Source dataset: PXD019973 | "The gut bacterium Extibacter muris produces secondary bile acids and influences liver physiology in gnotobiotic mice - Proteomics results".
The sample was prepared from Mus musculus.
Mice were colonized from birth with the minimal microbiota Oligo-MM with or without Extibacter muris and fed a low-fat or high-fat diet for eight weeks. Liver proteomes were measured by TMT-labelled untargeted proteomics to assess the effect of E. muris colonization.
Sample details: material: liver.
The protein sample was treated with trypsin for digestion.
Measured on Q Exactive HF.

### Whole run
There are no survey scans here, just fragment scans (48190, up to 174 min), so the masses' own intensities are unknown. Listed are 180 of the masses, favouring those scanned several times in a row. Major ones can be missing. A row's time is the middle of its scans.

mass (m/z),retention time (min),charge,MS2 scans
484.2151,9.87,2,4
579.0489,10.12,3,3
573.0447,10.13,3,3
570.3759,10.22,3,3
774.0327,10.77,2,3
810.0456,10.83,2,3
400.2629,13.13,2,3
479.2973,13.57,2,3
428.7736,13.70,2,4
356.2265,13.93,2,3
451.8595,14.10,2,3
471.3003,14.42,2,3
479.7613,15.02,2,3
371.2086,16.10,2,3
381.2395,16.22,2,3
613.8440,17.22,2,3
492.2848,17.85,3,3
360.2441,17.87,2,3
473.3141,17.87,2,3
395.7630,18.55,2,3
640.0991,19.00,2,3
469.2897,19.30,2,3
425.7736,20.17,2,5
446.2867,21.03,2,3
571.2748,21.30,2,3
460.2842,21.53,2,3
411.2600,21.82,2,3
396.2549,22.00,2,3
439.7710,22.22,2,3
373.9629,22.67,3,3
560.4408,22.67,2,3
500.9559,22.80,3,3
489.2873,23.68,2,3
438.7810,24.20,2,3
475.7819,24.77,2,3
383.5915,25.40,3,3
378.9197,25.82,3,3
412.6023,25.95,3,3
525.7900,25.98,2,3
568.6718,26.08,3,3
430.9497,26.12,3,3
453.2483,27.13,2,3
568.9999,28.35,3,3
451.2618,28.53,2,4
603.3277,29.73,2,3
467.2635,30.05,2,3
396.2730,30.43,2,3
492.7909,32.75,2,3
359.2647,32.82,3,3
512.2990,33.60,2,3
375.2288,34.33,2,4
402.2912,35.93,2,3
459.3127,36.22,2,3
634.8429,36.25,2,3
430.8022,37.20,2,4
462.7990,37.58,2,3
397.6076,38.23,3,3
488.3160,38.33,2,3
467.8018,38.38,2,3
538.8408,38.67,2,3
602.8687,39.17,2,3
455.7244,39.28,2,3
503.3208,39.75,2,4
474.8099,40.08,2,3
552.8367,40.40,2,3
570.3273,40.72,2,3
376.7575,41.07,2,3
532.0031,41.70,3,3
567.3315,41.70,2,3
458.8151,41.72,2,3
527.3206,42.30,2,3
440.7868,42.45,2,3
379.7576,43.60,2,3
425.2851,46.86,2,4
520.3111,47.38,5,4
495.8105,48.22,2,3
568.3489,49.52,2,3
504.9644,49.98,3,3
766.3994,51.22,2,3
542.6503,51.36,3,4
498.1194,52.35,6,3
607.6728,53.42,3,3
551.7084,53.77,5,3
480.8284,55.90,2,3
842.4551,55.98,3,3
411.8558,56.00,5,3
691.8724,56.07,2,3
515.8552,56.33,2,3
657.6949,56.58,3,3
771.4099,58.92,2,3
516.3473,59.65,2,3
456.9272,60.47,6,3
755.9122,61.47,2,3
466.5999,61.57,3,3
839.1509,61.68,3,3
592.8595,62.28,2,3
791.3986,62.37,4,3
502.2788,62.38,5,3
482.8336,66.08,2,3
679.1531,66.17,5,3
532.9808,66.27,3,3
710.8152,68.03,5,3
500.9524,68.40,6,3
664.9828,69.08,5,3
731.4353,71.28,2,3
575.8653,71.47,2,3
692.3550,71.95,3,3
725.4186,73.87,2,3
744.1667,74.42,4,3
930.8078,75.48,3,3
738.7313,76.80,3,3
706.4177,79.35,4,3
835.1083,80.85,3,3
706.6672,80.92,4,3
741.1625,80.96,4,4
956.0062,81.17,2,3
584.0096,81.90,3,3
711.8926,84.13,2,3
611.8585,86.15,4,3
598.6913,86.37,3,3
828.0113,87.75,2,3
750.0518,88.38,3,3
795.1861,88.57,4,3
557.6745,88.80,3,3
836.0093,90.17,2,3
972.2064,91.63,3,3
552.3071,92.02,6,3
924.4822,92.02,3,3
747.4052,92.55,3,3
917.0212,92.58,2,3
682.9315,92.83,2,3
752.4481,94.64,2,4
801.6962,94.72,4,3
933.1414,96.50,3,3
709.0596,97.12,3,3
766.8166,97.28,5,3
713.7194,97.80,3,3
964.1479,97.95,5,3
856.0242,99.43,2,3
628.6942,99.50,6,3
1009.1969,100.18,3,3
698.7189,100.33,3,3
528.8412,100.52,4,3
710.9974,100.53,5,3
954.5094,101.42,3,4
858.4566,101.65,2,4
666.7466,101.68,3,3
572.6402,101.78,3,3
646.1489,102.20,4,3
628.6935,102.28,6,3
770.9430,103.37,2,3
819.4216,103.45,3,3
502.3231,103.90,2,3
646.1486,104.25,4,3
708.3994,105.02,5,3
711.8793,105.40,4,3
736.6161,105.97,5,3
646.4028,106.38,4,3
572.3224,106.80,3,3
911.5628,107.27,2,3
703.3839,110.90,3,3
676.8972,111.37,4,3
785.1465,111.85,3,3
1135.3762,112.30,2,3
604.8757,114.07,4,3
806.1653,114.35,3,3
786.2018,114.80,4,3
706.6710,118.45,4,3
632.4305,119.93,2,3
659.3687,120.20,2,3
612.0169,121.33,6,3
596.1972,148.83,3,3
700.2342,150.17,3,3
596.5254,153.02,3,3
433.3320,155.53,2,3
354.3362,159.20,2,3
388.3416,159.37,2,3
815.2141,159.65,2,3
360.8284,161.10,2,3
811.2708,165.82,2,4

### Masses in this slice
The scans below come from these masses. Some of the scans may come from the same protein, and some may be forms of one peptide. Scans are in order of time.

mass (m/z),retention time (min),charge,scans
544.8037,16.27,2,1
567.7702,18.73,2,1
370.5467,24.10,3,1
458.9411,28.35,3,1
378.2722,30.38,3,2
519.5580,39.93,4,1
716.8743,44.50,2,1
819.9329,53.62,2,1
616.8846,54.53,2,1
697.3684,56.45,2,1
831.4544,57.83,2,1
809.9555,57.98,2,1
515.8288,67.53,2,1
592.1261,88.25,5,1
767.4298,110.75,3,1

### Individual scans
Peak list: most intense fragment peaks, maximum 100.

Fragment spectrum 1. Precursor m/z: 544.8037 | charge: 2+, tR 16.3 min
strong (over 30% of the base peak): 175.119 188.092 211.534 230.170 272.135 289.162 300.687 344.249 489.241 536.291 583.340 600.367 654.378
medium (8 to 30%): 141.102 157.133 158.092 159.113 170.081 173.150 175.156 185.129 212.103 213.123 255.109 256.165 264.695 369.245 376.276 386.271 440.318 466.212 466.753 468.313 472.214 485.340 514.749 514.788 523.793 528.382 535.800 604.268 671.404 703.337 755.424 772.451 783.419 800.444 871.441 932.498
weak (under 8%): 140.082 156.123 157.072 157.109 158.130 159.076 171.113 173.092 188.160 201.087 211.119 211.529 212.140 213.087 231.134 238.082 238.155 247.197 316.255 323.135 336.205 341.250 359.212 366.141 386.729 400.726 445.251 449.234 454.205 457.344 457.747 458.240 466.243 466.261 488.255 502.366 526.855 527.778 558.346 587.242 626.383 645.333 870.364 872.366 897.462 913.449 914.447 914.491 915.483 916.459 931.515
Peptide: (+229.16)-RVDAENR
Confidence: confident, 99%
What each peak is:
- 175.119: y1
- 289.162: y2
- 489.241: y4
- 604.268: y5
- 703.337: y6
- 386.271: b1
- 485.340: b2
- 600.367: b3
- 671.404: b4
- 336.205: b4++
- 800.444: b5
- 400.726: b5++
- 914.491: b6
- 457.747: b6++
- 157.109: y1-H2O
- 158.092: y1-NH3
- 272.135: y2-NH3
- 472.214: y4-NH3
- 587.242: y5-NH3
- 468.313: b2-NH3
- 583.340: b3-NH3
- 654.378: b4-NH3
- 783.419: b5-NH3
- 897.462: b6-NH3
- 449.234: b6-NH3++
- 457.344: a2
- 772.451: a5
- 535.800: precursor-H2O++
- 536.291: precursor-NH3++
- 173.092: int AE-CO
- 201.087: int AE
- 230.170: intact tag

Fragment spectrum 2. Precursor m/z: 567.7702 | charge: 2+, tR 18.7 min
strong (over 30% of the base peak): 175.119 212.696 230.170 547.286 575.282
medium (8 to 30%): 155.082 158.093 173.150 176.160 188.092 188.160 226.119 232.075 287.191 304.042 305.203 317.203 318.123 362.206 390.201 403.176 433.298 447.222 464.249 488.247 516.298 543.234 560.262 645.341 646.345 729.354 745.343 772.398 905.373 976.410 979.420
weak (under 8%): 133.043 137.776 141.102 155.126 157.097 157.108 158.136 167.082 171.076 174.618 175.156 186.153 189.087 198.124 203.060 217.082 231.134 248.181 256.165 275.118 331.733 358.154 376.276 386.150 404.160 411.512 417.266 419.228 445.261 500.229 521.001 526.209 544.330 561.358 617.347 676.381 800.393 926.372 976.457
Peptide: (+229.16)-C(+57.02)GQPGAC(+57.02)R
Confidence: confident, 98%
What each peak is:
- 175.119: y1
- 560.262: y5
- 745.343: y7
- 390.201: b1
- 447.222: b2
- 575.282: b3
- 729.354: b5
- 800.393: b6
- 157.108: y1-H2O
- 158.093: y1-NH3
- 318.123: y2-NH3
- 543.234: y5-NH3
- 362.206: a1
- 419.228: a2
- 547.286: a3
- 772.398: a6
- 226.119: int PGA
- 386.150: int PGAC(+57.02)
- 133.043: imm C(cam)
- 230.170: intact tag

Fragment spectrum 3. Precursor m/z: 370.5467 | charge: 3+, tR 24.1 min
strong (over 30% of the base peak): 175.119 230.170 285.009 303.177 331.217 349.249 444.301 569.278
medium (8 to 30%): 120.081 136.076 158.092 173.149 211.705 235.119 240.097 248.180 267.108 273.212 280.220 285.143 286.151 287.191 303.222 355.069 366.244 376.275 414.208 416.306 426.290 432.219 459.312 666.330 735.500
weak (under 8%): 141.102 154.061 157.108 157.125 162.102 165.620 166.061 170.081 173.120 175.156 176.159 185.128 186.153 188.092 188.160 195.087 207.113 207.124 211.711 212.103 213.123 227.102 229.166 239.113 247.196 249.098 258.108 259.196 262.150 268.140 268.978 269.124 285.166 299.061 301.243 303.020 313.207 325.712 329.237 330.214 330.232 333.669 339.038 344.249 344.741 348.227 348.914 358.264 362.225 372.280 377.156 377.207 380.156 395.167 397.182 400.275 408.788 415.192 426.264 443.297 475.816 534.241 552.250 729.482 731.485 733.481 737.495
Peptide: (+229.16)-TLPHEQR
Confidence: confident, 99%
What each peak is:
- 175.119: y1
- 303.177: y2
- 432.219: y3
- 569.278: y4
- 285.143: y4++
- 666.330: y5
- 333.669: y5++
- 331.217: b1
- 444.301: b2
- 157.108: y1-H2O
- 158.092: y1-NH3
- 285.166: y2-H2O
- 286.151: y2-NH3
- 414.208: y3-H2O
- 415.192: y3-NH3
- 552.250: y4-NH3
- 426.290: b2-H2O
- 303.222: a1
- 416.306: a2
- 207.124: int PH-CO
- 235.119: int PH
- 239.113: int HE-CO
- 240.097: int EQ-H2O
- 249.098: int HE-H2O
- 258.108: int EQ
- 267.108: int HE
- 377.156: int HEQ-H2O
- 395.167: int HEQ
- 230.170: intact tag

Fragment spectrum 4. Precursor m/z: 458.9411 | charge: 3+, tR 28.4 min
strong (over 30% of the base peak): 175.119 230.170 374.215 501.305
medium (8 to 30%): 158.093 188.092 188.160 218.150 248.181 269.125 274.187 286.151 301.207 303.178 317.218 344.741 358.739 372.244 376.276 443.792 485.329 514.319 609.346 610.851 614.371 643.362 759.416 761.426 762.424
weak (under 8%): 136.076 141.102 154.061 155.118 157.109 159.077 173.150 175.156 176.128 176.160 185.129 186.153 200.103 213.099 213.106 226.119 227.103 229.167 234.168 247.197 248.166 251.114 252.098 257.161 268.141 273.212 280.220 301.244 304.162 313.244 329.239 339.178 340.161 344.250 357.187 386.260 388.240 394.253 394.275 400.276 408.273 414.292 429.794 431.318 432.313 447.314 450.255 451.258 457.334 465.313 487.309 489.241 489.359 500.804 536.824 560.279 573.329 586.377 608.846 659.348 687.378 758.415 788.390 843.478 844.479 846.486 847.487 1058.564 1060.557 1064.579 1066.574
Peptide: (+229.16)-K(+229.16)EVADAQR
Confidence: confident, 99%
What each peak is:
- 175.119: y1
- 303.178: y2
- 374.215: y3
- 489.241: y4
- 560.279: y5
- 659.348: y6
- 788.390: y7
- 358.739: b2++
- 408.273: b3++
- 443.792: b4++
- 501.305: b5++
- 536.824: b6++
- 157.109: y1-H2O
- 158.093: y1-NH3
- 286.151: y2-NH3
- 357.187: y3-NH3
- 230.170: intact tag

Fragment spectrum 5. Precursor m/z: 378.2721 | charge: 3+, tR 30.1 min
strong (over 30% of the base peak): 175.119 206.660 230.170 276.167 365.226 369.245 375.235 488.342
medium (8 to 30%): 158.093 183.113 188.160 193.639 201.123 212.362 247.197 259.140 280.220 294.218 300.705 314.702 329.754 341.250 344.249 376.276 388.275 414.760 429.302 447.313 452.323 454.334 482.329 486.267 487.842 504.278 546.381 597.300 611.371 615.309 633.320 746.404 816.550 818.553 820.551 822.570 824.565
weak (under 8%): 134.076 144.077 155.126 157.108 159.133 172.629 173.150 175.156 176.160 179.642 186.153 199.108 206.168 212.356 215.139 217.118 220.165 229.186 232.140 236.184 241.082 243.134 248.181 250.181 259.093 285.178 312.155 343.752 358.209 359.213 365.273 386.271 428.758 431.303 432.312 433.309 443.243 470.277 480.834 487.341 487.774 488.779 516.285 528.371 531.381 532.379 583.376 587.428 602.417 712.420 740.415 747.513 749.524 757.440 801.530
Peptide: no reliable match
Part of the spectrum fits: (+229.16)-RLEEVTR, 3+, precursor 377.90. Ions: y1 175.119, y2 276.167, y3 375.235, y4 504.278, y5 633.320, y6 746.404, b4 757.440

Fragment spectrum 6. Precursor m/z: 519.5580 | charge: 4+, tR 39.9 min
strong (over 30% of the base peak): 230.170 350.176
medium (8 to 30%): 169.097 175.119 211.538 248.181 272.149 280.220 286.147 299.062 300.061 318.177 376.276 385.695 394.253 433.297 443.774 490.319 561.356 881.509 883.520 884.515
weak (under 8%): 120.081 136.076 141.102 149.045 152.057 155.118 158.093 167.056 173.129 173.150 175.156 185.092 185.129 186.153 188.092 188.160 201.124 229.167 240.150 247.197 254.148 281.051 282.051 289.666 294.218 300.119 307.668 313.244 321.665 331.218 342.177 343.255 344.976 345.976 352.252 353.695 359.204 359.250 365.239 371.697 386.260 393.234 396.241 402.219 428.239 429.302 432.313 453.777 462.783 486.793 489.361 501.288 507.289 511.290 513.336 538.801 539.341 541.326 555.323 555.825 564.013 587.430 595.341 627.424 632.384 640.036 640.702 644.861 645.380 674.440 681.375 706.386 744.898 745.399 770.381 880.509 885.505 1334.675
Peptide: (+229.16)-K(+229.16)PSDISSDAK(+229.16)PSR
Confidence: probable, 90%
What each peak is:
- 175.119: y1
- 359.204: y3
- 394.253: y5++
- 538.801: y8++
- 595.341: y9++
- 744.898: y12++
- 587.430: b1
- 294.218: b1++
- 386.260: b3++
- 443.774: b4++
- 644.861: b8++
- 158.093: y1-NH3
- 342.177: y3-NH3
- 884.515: y6-H2O
- 885.505: y6-NH3
- 230.170: intact tag
- 745.399: y12++ M+1

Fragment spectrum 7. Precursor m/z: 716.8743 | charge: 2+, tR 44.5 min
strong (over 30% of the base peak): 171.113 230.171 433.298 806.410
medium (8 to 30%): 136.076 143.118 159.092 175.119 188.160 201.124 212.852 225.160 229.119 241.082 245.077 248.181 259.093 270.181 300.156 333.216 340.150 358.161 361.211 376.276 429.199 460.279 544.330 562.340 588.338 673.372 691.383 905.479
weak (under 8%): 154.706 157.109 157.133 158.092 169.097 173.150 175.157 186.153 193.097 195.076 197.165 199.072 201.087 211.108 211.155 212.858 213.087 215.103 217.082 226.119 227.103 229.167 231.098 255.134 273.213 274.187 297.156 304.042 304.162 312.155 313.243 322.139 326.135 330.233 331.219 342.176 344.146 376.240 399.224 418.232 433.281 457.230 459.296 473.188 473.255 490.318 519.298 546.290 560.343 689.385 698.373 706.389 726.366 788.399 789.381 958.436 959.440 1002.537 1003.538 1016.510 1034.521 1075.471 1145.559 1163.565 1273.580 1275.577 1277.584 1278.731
Peptide: VAVEEVDEEGK(+229.16)
Confidence: confident, 99%
What each peak is:
- 376.276: y1
- 433.298: y2
- 562.340: y3
- 691.383: y4
- 806.410: y5
- 905.479: y6
- 1034.521: y7
- 1163.565: y8
- 171.113: b2
- 270.181: b3
- 399.224: b4
- 544.330: y3-H2O
- 673.372: y4-H2O
- 788.399: y5-H2O
- 789.381: y5-NH3
- 1016.510: y7-H2O
- 1145.559: y8-H2O
- 143.118: a2
- 300.156: int AVE
- 326.135: int EVD-H2O
- 340.150: int VEE-H2O
- 344.146: int EVD
- 358.161: int VEE
- 429.199: int AVEE
- 457.230: int VEEV
- 473.188: int EEVD
- 230.171: intact tag

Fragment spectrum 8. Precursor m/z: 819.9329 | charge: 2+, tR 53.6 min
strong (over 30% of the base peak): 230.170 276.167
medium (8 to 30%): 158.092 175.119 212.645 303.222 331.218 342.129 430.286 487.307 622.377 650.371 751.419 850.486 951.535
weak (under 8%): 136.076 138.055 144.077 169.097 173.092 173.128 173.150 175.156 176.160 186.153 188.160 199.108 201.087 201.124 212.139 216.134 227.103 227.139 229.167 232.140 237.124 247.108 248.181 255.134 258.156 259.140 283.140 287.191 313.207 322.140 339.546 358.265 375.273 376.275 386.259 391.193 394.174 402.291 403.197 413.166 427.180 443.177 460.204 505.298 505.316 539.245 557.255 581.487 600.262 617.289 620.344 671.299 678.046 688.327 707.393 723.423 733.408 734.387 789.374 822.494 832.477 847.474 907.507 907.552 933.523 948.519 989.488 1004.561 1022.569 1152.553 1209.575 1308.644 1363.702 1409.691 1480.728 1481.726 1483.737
Peptide: (+229.16)-TVGYTVTAPEDTR
Confidence: confident, 99%
What each peak is:
- 175.119: y1
- 276.167: y2
- 391.193: y3
- 617.289: y5
- 688.327: y6
- 789.374: y7
- 989.488: y9
- 1152.553: y10
- 1209.575: y11
- 1308.644: y12
- 331.218: b1
- 430.286: b2
- 487.307: b3
- 650.371: b4
- 751.419: b5
- 850.486: b6
- 951.535: b7
- 1022.569: b8
- 1363.702: b11
- 158.092: y1-NH3
- 258.156: y2-H2O
- 259.140: y2-NH3
- 600.262: y5-NH3
- 671.299: y6-NH3
- 733.408: b5-H2O
- 832.477: b6-H2O
- 933.523: b7-H2O
- 1004.561: b8-H2O
- 303.222: a1
- 402.291: a2
- 622.377: a4
- 723.423: a5
- 822.494: a6
- 169.097: int AP
- 173.092: int TA
- 173.128: int TV-CO
- 199.108: int PE-CO
- 201.124: int TV
- 227.103: int PE
- 322.140: int GYT
- 342.129: int PED
- 413.166: int APED
- 443.177: int PEDT
- 136.076: imm Y
- 230.170: intact tag

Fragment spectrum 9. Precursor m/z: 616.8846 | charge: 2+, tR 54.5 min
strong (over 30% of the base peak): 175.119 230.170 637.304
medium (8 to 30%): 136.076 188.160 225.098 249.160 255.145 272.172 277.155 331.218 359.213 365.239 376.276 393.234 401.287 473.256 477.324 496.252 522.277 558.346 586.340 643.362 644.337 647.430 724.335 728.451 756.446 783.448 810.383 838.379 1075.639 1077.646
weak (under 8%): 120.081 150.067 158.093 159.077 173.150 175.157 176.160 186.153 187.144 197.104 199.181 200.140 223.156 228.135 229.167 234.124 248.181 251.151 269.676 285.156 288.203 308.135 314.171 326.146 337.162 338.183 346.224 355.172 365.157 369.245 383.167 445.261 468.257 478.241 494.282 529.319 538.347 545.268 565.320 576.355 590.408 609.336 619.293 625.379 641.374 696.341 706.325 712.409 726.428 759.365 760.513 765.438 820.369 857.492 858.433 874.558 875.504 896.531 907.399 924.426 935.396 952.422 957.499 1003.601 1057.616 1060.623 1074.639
Peptide: (+229.16)-ENLGITK(+229.16)
Confidence: confident, 99%
What each peak is:
- 376.276: y1
- 477.324: y2
- 590.408: y3
- 647.430: y4
- 760.513: y5
- 874.558: y6
- 359.213: b1
- 473.256: b2
- 586.340: b3
- 643.362: b4
- 756.446: b5
- 857.492: b6
- 331.218: a1
- 445.261: a2
- 558.346: a3
- 728.451: a5
- 285.156: int NLG
- 230.170: intact tag

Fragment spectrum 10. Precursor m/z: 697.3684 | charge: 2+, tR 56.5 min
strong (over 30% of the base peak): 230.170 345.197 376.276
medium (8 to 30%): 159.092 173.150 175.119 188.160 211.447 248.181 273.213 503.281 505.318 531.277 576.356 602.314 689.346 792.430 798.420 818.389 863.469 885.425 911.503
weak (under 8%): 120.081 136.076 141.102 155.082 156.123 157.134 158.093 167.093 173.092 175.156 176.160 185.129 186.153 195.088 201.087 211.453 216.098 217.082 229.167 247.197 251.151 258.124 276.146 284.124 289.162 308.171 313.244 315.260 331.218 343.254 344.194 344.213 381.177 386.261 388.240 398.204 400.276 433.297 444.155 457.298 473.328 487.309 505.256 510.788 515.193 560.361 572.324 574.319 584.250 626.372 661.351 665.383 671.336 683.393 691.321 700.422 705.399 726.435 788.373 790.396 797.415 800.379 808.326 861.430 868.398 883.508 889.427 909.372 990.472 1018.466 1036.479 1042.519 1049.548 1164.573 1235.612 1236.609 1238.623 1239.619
Peptide: (+229.16)-DWASEAEK(+229.16)
Confidence: probable, 90%
What each peak is:
- 376.276: y1
- 505.318: y2
- 576.356: y3
- 705.399: y4
- 792.430: y5
- 863.469: y6
- 1049.548: y7
- 345.197: b1
- 531.277: b2
- 602.314: b3
- 689.346: b4
- 818.389: b5
- 889.427: b6
- 1018.466: b7
- 487.309: y2-H2O
- 344.194: y4-H2O++
- 671.336: b4-H2O
- 800.379: b5-H2O
- 503.281: a2
- 574.319: a3
- 661.351: a4
- 790.396: a5
- 861.430: a6
- 990.472: a7
- 159.092: imm W
- 230.170: intact tag

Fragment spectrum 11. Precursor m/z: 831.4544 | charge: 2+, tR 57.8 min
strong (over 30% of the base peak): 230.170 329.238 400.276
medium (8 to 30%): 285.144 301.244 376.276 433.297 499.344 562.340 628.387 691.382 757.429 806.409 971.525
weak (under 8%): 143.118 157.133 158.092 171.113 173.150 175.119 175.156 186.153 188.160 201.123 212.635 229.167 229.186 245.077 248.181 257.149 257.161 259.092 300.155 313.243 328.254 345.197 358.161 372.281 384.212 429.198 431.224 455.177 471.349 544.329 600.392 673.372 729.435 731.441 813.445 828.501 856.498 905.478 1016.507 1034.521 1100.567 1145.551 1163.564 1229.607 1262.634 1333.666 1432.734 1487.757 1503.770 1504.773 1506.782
Against scan 7, the neutral mass is about 229.16 Da heavier. Shared peaks include that scan's y1, y2, y3, y4, y5, y6, y7 and y8. Shifted by that mass: that scan's b2 to 400.276, b3 to 499.344, b4 to 628.387.
Peptide: (+229.16)-VAVEEVDEEGK(+229.16)
Confidence: confident, 99%
What each peak is:
- 376.276: y1
- 433.297: y2
- 562.340: y3
- 691.382: y4
- 806.409: y5
- 905.478: y6
- 1034.521: y7
- 1163.564: y8
- 1262.634: y9
- 1333.666: y10
- 329.238: b1
- 400.276: b2
- 499.344: b3
- 628.387: b4
- 757.429: b5
- 856.498: b6
- 971.525: b7
- 1100.567: b8
- 1229.607: b9
- 544.329: y3-H2O
- 673.372: y4-H2O
- 1016.507: y7-H2O
- 1145.551: y8-H2O
- 301.244: a1
- 372.281: a2
- 471.349: a3
- 600.392: a4
- 729.435: a5
- 828.501: a6
- 143.118: int AV-CO
- 171.113: int AV
- 245.077: int DE
- 259.092: int EE
- 300.155: int AVE
- 358.161: int VEE
- 429.198: int AVEE
- 230.170: intact tag

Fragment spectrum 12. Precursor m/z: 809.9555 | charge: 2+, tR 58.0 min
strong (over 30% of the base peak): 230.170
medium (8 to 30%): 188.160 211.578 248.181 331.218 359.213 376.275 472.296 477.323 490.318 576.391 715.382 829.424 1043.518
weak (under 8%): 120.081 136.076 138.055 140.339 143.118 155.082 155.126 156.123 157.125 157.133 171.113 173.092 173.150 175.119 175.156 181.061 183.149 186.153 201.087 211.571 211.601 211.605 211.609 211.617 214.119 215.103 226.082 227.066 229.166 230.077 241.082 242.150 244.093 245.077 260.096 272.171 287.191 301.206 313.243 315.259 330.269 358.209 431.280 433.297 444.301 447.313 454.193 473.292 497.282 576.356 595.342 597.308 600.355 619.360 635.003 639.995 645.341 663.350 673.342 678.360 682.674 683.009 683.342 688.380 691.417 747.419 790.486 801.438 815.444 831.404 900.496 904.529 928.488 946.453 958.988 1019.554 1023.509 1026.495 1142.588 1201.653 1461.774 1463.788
Peptide: (+229.16)-ELQDNVDVTK(+229.16)
Confidence: confident, 99%
What each peak is:
- 376.275: y1
- 477.323: y2
- 576.391: y3
- 691.417: y4
- 790.486: y5
- 904.529: y6
- 1019.554: y7
- 359.213: b1
- 472.296: b2
- 600.355: b3
- 715.382: b4
- 829.424: b5
- 928.488: b6
- 1043.518: b7
- 1142.588: b8
- 1026.495: b7-NH3
- 331.218: a1
- 444.301: a2
- 900.496: a6
- 801.438: precursor-NH3++
- 230.170: intact tag

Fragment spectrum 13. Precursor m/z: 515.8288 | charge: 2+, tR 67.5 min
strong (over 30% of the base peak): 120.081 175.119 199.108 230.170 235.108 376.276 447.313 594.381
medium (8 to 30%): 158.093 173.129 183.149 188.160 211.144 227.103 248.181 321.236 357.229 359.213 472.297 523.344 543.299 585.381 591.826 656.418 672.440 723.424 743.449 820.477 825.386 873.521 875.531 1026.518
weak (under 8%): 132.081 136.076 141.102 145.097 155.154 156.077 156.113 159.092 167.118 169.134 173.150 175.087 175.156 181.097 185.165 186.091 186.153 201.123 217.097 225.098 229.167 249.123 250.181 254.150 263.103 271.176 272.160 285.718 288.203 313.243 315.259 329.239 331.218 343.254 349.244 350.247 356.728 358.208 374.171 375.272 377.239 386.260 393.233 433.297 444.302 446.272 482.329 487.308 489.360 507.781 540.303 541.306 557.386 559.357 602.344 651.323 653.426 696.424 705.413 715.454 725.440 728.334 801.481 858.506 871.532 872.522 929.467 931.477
Peptide: (+229.16)-ELLASLR
Confidence: confident, 99%
What each peak is:
- 175.119: y1
- 288.203: y2
- 446.272: y4
- 559.357: y5
- 672.440: y6
- 359.213: b1
- 472.297: b2
- 585.381: b3
- 656.418: b4
- 743.449: b5
- 158.093: y1-NH3
- 271.176: y2-NH3
- 358.208: y3-NH3
- 725.440: b5-H2O
- 331.218: a1
- 444.302: a2
- 557.386: a3
- 715.454: a5
- 254.150: int LAS-H2O
- 272.160: int LAS
- 230.170: intact tag

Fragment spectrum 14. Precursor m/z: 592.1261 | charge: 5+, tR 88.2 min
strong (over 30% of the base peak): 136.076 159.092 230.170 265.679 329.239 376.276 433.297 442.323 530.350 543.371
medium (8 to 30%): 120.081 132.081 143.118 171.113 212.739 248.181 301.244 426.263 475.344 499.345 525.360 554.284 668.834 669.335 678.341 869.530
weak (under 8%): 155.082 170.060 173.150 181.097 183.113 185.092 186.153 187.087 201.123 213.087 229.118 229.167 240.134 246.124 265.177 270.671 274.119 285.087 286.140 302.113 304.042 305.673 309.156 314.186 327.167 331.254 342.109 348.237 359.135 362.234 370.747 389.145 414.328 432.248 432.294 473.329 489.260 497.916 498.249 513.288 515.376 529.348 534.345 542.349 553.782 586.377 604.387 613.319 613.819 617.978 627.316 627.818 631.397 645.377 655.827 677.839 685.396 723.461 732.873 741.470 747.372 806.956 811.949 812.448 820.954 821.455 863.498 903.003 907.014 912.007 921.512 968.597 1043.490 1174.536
Peptide: (+229.16)-VLTPTQVMNRPSSISWDGLDPGK(+229.16)
Confidence: confident, 99%
What each peak is:
- 376.276: y1
- 433.297: y2
- 530.350: y3
- 265.679: y3++
- 645.377: y4
- 329.239: b1
- 442.323: b2
- 543.371: b3
- 741.470: b5
- 869.530: b6
- 968.597: b7
- 685.396: b10++
- 820.954: b13++
- 314.186: y4-H2O++
- 525.360: b3-H2O
- 723.461: b5-H2O
- 811.949: b13-H2O++
- 912.007: b15-H2O++
- 301.244: a1
- 414.328: a2
- 515.376: a3
- 143.118: int GL-CO
- 155.082: int PG
- 171.113: int GL
- 183.113: int SI-H2O
- 185.092: int PS
- 201.123: int SI
- 213.087: int DP
- 229.118: int LD
- 246.124: int SW-CO
- 274.119: int SW
- 286.140: int DGL
- 302.113: int WD
- 309.156: int PTQ-H2O
- 327.167: int PTQ
- 359.135: int WDG
- 389.145: int SWD
- 159.092: imm W
- 230.170: intact tag
- 812.448: b13-H2O++ M+1
- 821.455: b13++ M+1

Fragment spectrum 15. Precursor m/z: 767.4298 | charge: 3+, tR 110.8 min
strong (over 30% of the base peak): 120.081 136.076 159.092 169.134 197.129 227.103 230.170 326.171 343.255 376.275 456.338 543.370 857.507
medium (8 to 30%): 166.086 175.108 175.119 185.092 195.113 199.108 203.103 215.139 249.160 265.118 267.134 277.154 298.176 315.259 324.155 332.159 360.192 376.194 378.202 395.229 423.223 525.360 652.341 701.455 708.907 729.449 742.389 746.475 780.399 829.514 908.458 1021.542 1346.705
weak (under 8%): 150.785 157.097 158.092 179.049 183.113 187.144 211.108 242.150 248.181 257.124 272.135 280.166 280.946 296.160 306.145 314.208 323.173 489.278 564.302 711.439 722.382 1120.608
Peptide: (+229.16)-IISWQPPEVIQQYLSGGR
Confidence: probable, 90%
What each peak is:
- 175.119: y1
- 376.194: y4
- 489.278: y5
- 652.341: y6
- 780.399: y7
- 908.458: y8
- 1021.542: y9
- 1120.608: y10
- 1346.705: y12
- 722.382: y13++
- 343.255: b1
- 456.338: b2
- 543.370: b3
- 729.449: b4
- 857.507: b5
- 158.092: y1-NH3
- 272.135: y3-NH3
- 525.360: b3-H2O
- 711.439: b4-H2O
- 315.259: a1
- 701.455: a4
- 829.514: a5
- 195.113: int PP
- 199.108: int PE-CO
- 227.103: int PE
- 242.150: int IQ
- 249.160: int YL-CO
- 257.124: int QQ
- 277.154: int YL
- 306.145: int PPE-H2O
- 323.173: int QPP
- 324.155: int PPE
- 326.171: int PEV
- 423.223: int PPEV
- 136.076: imm Y
- 159.092: imm W
- 230.170: intact tag

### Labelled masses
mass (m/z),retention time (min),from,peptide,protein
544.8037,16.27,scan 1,(+229.16)-RVDAENR,Lmna
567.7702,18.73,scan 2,(+229.16)-C(+57.02)GQPGAC(+57.02)R,Slco1a1
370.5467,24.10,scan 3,(+229.16)-TLPHEQR,Cgn (or a close relative)
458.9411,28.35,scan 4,(+229.16)-K(+229.16)EVADAQR,Cgn
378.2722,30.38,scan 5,unknown,-
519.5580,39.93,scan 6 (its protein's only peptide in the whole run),(+229.16)-K(+229.16)PSDISSDAK(+229.16)PSR,Prcc (rests on one peptide)
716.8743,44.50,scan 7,VAVEEVDEEGK(+229.16),Lmna
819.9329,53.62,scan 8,(+229.16)-TVGYTVTAPEDTR,Pmm2
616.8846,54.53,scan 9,(+229.16)-ENLGITK(+229.16),Slco1a1
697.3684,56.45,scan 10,(+229.16)-DWASEAEK(+229.16),Cgn
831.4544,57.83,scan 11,(+229.16)-VAVEEVDEEGK(+229.16),Lmna
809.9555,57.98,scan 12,(+229.16)-ELQDNVDVTK(+229.16),Slco1a1
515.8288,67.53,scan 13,(+229.16)-ELLASLR,Fadd
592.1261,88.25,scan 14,(+229.16)-VLTPTQVMNRPSSISWDGLDPGK(+229.16),Pebp1
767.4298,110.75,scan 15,(+229.16)-IISWQPPEVIQQYLSGGR,Sec14l2

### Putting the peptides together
- Scans 1, 7 and 11: 2 peptides of Prelamin-A/C (Lmna, P48678). These scans cover residues 190-196 and 440-450 of its 665 residues.
- Scans 2, 9 and 12: 3 peptides of Solute carrier organic anion transporter family member 1A1 (Slco1a1, Q9QXZ6). These scans cover residues 274-283, 297-303 and 583-590 of its 670 residues.
- Scans 3, 4 and 10: 3 peptides of Cingulin (Cgn, P59242). These scans cover residues 197-203, 873-880 and 884-891 of its 1191 residues. 1 of the peptides could also come from a close relative.